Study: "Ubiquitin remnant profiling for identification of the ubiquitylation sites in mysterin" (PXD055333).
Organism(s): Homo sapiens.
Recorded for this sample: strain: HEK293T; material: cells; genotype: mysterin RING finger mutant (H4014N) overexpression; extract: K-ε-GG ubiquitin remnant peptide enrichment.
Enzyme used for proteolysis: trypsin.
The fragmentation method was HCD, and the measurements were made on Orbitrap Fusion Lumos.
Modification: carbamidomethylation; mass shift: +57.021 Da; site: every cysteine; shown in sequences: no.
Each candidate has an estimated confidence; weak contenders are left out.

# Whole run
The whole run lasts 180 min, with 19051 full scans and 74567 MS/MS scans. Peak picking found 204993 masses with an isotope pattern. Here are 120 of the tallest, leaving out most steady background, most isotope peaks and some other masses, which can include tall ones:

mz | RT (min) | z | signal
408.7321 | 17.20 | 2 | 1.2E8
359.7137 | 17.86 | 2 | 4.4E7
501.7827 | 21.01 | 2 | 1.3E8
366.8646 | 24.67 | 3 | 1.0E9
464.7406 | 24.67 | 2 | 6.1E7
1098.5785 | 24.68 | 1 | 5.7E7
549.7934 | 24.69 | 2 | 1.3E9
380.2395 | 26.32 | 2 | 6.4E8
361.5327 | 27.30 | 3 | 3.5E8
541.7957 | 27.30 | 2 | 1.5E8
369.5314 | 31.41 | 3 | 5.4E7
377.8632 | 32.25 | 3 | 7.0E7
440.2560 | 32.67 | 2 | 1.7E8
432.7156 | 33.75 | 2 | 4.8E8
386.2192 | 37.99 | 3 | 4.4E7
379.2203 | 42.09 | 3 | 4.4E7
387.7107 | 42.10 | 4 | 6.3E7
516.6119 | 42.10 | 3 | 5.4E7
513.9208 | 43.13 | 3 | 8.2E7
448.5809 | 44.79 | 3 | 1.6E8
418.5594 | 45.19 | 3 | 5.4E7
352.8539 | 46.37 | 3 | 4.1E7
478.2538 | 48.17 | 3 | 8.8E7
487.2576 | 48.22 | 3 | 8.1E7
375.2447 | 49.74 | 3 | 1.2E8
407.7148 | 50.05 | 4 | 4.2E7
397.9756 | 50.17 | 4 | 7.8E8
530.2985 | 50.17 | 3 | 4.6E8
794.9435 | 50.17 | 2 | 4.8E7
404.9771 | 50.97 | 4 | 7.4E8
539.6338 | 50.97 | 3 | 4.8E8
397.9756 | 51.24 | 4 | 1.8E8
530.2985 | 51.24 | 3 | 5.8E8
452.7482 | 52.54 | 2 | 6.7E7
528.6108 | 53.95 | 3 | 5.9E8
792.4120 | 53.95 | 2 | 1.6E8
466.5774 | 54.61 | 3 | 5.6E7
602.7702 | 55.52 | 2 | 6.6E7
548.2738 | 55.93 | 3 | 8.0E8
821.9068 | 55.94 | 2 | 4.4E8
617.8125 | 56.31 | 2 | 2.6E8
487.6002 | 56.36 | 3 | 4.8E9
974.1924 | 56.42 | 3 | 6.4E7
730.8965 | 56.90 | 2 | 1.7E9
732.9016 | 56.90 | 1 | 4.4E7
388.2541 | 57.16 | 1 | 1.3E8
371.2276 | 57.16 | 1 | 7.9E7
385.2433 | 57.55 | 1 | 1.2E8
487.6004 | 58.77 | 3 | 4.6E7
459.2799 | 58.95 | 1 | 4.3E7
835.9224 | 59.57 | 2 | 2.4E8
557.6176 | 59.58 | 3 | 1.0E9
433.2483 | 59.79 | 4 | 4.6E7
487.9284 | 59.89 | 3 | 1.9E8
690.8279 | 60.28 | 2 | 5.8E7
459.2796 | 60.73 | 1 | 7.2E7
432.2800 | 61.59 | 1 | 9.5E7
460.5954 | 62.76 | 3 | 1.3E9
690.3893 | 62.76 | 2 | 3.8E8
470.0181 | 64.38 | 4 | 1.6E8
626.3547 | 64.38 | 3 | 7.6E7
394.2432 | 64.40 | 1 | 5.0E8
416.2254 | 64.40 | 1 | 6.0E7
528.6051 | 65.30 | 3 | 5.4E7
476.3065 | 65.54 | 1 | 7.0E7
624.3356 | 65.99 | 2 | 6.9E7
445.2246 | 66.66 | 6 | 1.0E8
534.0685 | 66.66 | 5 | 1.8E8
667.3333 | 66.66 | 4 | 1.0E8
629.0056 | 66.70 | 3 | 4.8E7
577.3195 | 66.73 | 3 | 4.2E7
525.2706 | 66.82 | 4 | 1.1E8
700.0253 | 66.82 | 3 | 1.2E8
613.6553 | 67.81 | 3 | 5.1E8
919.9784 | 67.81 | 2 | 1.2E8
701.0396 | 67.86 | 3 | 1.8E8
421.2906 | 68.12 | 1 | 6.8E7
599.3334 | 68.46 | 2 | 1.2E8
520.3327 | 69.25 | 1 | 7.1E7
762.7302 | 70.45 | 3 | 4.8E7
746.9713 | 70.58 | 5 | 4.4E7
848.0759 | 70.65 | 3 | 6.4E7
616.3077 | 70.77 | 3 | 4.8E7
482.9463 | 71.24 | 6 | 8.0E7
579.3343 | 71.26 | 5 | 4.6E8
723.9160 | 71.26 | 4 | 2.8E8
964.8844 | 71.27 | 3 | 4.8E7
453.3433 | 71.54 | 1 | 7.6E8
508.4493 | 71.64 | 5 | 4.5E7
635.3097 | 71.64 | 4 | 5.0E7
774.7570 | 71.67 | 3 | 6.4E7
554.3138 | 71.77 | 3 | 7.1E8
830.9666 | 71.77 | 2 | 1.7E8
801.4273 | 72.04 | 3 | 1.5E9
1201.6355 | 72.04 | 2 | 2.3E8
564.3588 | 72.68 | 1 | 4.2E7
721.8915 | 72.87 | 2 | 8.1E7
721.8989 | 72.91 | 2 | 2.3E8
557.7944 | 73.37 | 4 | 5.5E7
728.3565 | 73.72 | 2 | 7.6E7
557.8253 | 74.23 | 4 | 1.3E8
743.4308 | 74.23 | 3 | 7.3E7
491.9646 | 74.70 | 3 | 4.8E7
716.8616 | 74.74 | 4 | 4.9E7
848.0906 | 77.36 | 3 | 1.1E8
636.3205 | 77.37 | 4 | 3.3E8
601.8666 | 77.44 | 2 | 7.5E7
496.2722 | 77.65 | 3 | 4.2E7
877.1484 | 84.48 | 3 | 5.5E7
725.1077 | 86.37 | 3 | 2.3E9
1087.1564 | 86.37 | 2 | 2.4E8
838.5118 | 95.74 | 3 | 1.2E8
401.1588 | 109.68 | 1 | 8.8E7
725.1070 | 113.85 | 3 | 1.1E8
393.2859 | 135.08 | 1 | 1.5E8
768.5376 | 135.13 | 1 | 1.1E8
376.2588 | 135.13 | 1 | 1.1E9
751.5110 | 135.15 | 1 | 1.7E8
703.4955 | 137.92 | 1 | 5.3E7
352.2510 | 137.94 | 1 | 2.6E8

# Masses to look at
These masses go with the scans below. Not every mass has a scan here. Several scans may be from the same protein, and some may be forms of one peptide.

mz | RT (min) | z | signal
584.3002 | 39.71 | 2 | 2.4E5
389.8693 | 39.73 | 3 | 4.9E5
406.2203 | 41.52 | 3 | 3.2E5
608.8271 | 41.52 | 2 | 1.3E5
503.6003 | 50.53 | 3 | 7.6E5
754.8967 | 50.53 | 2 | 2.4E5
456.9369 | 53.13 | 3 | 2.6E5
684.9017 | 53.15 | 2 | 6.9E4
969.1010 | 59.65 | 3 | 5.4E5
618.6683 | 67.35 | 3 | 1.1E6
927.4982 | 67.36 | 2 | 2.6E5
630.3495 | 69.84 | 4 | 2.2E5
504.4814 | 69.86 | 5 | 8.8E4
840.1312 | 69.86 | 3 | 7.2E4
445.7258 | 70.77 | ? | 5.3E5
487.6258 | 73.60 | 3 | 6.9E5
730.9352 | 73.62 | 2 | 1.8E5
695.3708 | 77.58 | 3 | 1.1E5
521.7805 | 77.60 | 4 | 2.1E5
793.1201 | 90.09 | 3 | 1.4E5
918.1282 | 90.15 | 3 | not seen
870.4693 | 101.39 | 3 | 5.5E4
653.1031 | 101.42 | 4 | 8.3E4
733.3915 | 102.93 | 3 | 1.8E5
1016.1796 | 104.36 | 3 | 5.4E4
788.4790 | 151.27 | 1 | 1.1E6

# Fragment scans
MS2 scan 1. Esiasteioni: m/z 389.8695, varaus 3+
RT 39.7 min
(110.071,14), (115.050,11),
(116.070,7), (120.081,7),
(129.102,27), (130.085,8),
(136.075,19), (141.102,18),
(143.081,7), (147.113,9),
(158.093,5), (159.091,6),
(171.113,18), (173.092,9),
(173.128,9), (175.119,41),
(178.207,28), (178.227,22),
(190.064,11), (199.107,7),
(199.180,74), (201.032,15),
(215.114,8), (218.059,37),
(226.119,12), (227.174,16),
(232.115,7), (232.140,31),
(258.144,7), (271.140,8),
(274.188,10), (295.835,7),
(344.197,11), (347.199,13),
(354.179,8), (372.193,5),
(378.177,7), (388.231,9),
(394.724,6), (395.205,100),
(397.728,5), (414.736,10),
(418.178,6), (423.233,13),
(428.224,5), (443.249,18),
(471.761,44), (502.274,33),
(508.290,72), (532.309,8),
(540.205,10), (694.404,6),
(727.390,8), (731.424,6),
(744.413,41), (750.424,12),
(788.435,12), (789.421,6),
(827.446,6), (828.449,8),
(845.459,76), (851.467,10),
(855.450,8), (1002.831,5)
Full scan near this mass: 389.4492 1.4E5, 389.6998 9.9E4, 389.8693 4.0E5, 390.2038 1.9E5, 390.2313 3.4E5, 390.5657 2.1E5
Ions assigned: 175.119 y1 +R; 232.140 y2 +G; 395.205 y3 +Y; 508.290 y4 +I; 750.424 y5 +K[GG]; 851.467 y6 +T; 218.059 b2 +GC; 418.178 b4 +VT; 158.093 y1-NH3; 215.114 y2-NH3; 378.177 y3-NH3; 190.064 a2; 136.075 immonium Y
Call: GCVTK[GG]IYGR (prob. 99%)
From: RNA 3'-terminal phosphate cyclase (RTCA, O00442)

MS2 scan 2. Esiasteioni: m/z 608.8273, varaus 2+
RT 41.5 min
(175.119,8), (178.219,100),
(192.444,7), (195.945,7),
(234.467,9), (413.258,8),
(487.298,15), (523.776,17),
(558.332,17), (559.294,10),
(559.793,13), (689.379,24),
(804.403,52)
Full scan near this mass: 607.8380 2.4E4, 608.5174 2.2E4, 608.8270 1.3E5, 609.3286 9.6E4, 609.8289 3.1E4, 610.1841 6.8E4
Ions assigned: 175.119 y1 +R; 487.298 y5; 558.332 y6 +A; 689.379 y7 +M; 804.403 y8 +D; 523.776 y9^2 +K[GG]; 559.294 y10^2 +A; 559.793 y10^2 isotope
Call: VAK[GG]DMAAAAVR (prob. 99%)
From: RNA 3'-terminal phosphate cyclase (RTCA, O00442)

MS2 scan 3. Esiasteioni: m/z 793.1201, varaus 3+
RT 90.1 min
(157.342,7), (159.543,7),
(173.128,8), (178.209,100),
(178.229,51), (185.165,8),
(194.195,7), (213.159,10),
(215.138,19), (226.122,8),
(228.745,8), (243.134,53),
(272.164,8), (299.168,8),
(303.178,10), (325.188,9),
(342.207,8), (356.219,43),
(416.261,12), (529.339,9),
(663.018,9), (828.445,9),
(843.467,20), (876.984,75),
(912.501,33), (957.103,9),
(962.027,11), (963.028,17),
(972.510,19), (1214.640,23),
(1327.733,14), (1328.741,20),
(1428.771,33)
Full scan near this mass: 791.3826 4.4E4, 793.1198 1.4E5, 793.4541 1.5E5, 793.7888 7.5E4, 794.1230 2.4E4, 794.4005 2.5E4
Ions assigned: 303.178 y2 +QR; 416.261 y3 +L; 529.339 y4 +I; 843.467 y7 +ANE; 972.510 y8 +E; 1214.640 y9 +K[GG]; 1327.733 y10 +L; 1428.771 y11 +T; 828.445 y14^2 +AGV; 876.984 y15^2 +P; 912.501 y16^2 +A; 962.027 y17^2 +V; 243.134 b2 +IE; 356.219 b3 +L; 215.138 a2; 185.165 internal-LV-CO; 213.159 internal-LV; 325.188 internal-PAGV; 1328.741 y10 isotope
Call: IELVVAPAGVTLK[GG]EANEILQR (prob. 99%)
From: Inosine-5'-monophosphate dehydrogenase 1 (IMPDH1, P20839)

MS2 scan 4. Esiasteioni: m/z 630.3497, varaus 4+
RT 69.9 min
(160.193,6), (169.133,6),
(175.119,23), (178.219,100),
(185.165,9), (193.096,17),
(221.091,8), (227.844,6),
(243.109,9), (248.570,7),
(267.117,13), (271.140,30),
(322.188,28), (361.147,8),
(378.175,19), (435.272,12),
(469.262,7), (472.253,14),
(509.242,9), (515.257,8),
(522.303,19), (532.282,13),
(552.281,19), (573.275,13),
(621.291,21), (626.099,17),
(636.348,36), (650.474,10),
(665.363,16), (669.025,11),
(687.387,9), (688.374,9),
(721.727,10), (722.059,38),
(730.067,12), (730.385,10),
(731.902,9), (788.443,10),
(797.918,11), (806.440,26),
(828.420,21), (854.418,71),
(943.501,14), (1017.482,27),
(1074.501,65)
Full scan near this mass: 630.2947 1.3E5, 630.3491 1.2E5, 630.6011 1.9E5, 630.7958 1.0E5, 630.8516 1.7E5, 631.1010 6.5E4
Ions assigned: 806.440 y7; 943.501 y8 +H; 472.253 y8^2; 797.918 y14^2; 532.282 y14^3; 669.025 y18^3; 721.727 y20^3 +TG; 731.902 b13^2; 788.443 b14^2 +I; 522.303 b9-H2O^2; 687.387 b12-H2O^2; 626.099 precursor-NH3^4; 322.188 internal-AIH
Call: IK[GG]TGPVTLHTQTAIHFAEQIAK (prob. 90%)
From: RNA 3'-terminal phosphate cyclase (RTCA, O00442)

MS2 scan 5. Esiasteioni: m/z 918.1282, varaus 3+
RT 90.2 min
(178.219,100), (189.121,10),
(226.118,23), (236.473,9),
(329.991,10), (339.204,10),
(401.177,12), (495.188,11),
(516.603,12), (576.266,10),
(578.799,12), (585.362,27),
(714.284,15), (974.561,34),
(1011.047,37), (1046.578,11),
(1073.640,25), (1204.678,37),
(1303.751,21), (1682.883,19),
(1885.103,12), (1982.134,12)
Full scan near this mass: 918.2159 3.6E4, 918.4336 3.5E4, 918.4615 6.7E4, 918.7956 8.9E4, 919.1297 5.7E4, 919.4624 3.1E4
Ions assigned: 585.362 y5; 974.561 y7 +FK[GG]; 1073.640 y8 +V; 1204.678 y9 +M; 1303.751 y10 +V; 1682.883 y13 +DYT; 1011.047 y16^2 +PQI; 1046.578 y17^2 +A; 401.177 b5; 714.284 b8-H2O; 226.118 internal-PQ; 339.204 internal-PQI
Call: GGTNAEMAPQIDYTVMVFK[GG]PIVEK (prob. 90%)
From: RNA 3'-terminal phosphate cyclase (RTCA, O00442)

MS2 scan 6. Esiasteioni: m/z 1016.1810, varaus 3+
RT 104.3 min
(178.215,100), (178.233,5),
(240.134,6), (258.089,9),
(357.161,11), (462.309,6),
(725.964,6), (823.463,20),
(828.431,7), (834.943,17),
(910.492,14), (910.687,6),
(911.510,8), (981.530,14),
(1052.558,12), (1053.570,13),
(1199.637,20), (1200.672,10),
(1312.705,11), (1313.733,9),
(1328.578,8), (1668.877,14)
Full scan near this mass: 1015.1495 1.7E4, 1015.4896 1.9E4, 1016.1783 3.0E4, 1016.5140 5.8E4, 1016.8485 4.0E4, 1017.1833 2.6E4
Ions assigned: 823.463 y7; 910.492 y8 +S; 981.530 y9 +A; 1052.558 y10 +A; 1199.637 y11 +F; 1312.705 y12 +L; 1668.877 y15 +PCV; 834.943 y15^2; 1053.570 y10 isotope
Call: TAGSVCLLMQVSMPCVLFAASPSELHLK (prob. 90%)
From: RNA 3'-terminal phosphate cyclase (RTCA, O00442)

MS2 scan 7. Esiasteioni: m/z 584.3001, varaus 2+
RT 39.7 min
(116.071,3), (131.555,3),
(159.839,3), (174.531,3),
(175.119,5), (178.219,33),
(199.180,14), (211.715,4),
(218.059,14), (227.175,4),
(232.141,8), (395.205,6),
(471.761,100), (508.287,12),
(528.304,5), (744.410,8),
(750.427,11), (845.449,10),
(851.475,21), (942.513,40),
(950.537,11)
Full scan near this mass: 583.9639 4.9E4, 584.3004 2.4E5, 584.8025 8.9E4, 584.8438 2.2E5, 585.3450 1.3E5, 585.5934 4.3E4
Same neutral mass as scan 1, in a different charge state and at about the same time. Recurring here: scan 1's b2, y1, y2, y3, y4, y5 and y6.
Ions assigned: 175.119 y1 +R; 232.141 y2 +G; 395.205 y3 +Y; 508.287 y4 +I; 750.427 y5 +K[GG]; 851.475 y6 +T; 950.537 y7 +V; 218.059 b2 +GC
Call: GCVTK[GG]IYGR (prob. 99%)
From: RNA 3'-terminal phosphate cyclase (RTCA, O00442)

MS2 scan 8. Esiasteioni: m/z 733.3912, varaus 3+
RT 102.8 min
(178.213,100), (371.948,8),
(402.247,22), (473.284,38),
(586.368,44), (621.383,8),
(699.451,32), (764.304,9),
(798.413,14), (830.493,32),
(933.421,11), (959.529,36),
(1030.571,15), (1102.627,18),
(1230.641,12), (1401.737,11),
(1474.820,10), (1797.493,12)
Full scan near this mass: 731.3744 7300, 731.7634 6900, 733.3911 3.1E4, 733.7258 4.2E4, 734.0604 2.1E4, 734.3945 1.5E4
Ions assigned: 402.247 y3 +NLR; 473.284 y4 +A; 586.368 y5 +L; 699.451 y6 +L; 830.493 y7 +M; 959.529 y8 +E; 1030.571 y9 +A; 798.413 b7
Call: GVNADK[GG]VGIEAAEMLLANLR (prob. 90%)
From: RNA 3'-terminal phosphate cyclase (RTCA, O00442)

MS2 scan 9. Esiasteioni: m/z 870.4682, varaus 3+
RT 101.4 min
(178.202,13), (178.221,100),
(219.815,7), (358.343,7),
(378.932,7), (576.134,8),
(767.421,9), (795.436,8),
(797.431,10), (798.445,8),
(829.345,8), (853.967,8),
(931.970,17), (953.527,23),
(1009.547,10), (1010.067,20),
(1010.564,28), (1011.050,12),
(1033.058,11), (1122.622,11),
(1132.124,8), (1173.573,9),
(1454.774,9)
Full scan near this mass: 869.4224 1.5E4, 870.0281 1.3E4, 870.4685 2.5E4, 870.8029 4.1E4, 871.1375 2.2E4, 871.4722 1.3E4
Ions assigned: 767.421 y6; 1009.547 y8 +LE; 1122.622 y9 +I; 797.431 y13^2; 853.967 y14^2 +L; 953.527 y16^2 +AQ; 1010.067 y17^2 +L; 1010.564 y17^2 isotope
Call: SSSSK[GG]LAQLTLEQILEHLDNLR (prob. 90%)
From: Integrator complex subunit 3 (INTS3, Q68E01)

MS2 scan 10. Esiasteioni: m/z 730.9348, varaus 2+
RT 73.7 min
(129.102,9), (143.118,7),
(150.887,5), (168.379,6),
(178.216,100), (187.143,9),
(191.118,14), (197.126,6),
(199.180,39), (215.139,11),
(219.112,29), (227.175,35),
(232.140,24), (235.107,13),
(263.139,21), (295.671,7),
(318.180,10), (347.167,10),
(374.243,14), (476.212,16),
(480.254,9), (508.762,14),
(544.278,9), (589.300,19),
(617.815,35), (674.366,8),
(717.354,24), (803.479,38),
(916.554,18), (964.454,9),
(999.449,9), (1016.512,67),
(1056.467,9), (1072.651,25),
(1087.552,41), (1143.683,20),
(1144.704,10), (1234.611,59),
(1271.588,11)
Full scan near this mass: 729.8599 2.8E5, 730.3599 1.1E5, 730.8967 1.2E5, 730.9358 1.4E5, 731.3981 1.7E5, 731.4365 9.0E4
Ions assigned: 803.479 y6; 916.554 y7 +L; 1072.651 y9 +GV; 1143.683 y10 +A; 219.112 b2 +AF; 318.180 b3 +V; 129.102 y1-H2O; 191.118 a2
Call: AFVAGVLPFK[GG]VAK (prob. 85%)
From: RNA 3'-terminal phosphate cyclase (RTCA, O00442)

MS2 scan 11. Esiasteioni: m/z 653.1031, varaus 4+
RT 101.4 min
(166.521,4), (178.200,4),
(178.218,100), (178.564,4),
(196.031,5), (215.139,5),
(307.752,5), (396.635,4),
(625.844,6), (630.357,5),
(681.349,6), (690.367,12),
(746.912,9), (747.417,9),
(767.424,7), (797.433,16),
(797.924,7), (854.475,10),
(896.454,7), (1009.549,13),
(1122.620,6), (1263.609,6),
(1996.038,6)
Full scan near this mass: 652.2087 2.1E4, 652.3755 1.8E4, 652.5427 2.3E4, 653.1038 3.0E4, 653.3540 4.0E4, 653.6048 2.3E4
The same neutral mass as scan 9, at another charge and at about the same time. Shared peaks include scan 9's y6, y8, y9 and y13^2.
Ions assigned: 630.357 y5; 767.424 y6 +H; 896.454 y7 +E; 1009.549 y8 +L; 1122.620 y9 +I; 625.844 y10^2 +Q; 690.367 y11^2 +E; 746.912 y12^2 +L; 797.433 y13^2 +T; 681.349 y11-H2O^2; 747.417 y12^2 isotope
Call: SSSSK[GG]LAQLTLEQILEHLDNLR (prob. 90%)
From: Integrator complex subunit 3 (INTS3, Q68E01)

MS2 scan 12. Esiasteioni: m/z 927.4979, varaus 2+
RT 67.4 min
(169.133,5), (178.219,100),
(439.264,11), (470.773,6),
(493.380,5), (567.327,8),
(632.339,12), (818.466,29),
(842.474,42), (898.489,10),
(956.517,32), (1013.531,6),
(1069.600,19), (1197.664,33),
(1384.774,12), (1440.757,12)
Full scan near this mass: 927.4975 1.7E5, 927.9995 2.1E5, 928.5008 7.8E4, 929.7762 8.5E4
Ions assigned: 632.339 y5; 842.474 y7 +PI; 956.517 y8 +N; 1069.600 y9 +L; 1197.664 y10 +Q; 818.466 y13^2 +PVK[GG]; 898.489 b7; 439.264 internal-PVK[GG]; 567.327 internal-PVK[GG]Q
Call: MSPVK[GG]QLNPINLTER (prob. 90%)
From: RNA 3'-terminal phosphate cyclase (RTCA, O00442)

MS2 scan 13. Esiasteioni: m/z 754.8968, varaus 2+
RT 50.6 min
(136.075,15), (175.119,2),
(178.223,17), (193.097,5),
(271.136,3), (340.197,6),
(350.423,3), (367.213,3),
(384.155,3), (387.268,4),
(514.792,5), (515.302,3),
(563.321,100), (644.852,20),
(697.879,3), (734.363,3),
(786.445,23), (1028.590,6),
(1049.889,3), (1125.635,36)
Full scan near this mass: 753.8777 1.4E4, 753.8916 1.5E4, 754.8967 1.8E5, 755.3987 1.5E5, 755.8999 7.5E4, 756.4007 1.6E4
Ions assigned: 175.119 y1 +R; 387.268 y3 +IV; 786.445 y8; 1028.590 y9 +K[GG]; 514.792 y9^2; 1125.635 y10 +P; 563.321 y10^2; 644.852 y11^2 +Y; 384.155 b3 +GYY; 193.097 a2; 340.197 internal-PK[GG]; 136.075 immonium Y
Call: GYYPK[GG]GGGEVIVR (prob. 99%)
From: RNA 3'-terminal phosphate cyclase (RTCA, O00442)

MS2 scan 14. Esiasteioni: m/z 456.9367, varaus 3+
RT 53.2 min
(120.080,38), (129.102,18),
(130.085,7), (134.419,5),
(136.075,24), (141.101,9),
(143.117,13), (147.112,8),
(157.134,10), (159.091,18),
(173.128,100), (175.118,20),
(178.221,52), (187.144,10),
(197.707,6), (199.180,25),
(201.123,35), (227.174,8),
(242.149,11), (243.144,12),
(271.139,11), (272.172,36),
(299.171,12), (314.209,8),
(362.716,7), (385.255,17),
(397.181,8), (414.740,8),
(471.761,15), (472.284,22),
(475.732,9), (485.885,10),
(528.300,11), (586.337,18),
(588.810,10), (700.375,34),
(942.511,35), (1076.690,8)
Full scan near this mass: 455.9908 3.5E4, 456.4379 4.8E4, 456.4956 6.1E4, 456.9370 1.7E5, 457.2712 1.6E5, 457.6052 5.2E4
Ions assigned: 175.118 y1 +R; 272.172 y2 +P; 385.255 y3 +L; 472.284 y4 +S; 586.337 y5 +N; 700.375 y6 +N; 942.511 y7 +K[GG]; 471.761 y7^2; 528.300 y8^2 +I; 201.123 b2 +SL; 314.209 b3 +L; 173.128 a2; 199.180 internal-LL-CO; 227.174 internal-LL
Call: SLLIK[GG]NNSLPR (prob. 99%)
From: Integrator complex subunit 3 (INTS3, Q68E01)

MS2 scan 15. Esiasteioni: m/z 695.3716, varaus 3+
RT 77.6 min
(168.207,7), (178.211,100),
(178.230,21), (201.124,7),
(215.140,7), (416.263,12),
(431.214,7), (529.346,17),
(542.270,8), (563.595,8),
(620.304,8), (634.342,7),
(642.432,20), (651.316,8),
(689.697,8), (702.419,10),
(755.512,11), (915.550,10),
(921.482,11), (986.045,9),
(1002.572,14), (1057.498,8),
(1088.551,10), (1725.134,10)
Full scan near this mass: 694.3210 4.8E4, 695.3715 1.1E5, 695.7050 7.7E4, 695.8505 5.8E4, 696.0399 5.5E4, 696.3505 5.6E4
Ions assigned: 416.263 y3 +QLR; 529.346 y4 +L; 642.432 y5 +L; 755.512 y6 +L; 915.550 y7 +C; 1002.572 y8 +S; 689.697 precursor-NH3^3
Call: YK[GG]EHPEALSCLLLQLR (prob. 90%)
From: Integrator complex subunit 3 (INTS3, Q68E01)

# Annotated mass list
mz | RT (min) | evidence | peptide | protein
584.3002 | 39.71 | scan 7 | GCVTK[GG]IYGR | RTCA
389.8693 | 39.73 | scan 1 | GCVTK[GG]IYGR | RTCA
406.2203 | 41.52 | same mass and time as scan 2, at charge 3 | VAK[GG]DMAAAAVR | RTCA
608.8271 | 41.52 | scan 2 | VAK[GG]DMAAAAVR | RTCA
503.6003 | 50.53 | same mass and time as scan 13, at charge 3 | GYYPK[GG]GGGEVIVR | RTCA
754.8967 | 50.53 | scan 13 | GYYPK[GG]GGGEVIVR | RTCA
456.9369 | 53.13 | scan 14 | SLLIK[GG]NNSLPR | INTS3
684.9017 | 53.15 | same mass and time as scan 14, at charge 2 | SLLIK[GG]NNSLPR | INTS3
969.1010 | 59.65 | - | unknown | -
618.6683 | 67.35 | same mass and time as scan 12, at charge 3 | MSPVK[GG]QLNPINLTER | RTCA
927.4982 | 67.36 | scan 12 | MSPVK[GG]QLNPINLTER | RTCA
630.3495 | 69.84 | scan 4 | IK[GG]TGPVTLHTQTAIHFAEQIAK | RTCA
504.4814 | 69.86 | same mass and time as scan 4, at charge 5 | IK[GG]TGPVTLHTQTAIHFAEQIAK | RTCA
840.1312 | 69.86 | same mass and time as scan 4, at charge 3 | IK[GG]TGPVTLHTQTAIHFAEQIAK | RTCA
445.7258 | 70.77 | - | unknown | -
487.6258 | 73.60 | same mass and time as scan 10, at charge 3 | AFVAGVLPFK[GG]VAK | RTCA
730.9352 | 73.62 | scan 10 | AFVAGVLPFK[GG]VAK | RTCA
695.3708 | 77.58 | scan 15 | YK[GG]EHPEALSCLLLQLR | INTS3
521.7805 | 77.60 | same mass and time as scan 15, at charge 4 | YK[GG]EHPEALSCLLLQLR | INTS3
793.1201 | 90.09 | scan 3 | IELVVAPAGVTLK[GG]EANEILQR | IMPDH1
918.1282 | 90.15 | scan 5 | GGTNAEMAPQIDYTVMVFK[GG]PIVEK | RTCA
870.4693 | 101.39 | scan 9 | SSSSK[GG]LAQLTLEQILEHLDNLR | INTS3
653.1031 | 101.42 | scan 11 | SSSSK[GG]LAQLTLEQILEHLDNLR | INTS3
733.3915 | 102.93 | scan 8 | GVNADK[GG]VGIEAAEMLLANLR | RTCA
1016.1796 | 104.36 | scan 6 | TAGSVCLLMQVSMPCVLFAASPSELHLK | RTCA
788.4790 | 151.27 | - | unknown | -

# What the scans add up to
- Scans 1, 2, 4, 5, 6, 7, 8, 10, 12 and 13: 9 peptides of RNA 3'-terminal phosphate cyclase (RTCA, O00442). These scans cover residues 95-146, 159-216, 267-286 and 312-333 of its 366 residues.
- Scans 9, 11, 14 and 15: 3 peptides of Integrator complex subunit 3 (INTS3, Q68E01). These scans cover residues 834-849, 894-904 and 911-932 of its 1043 residues.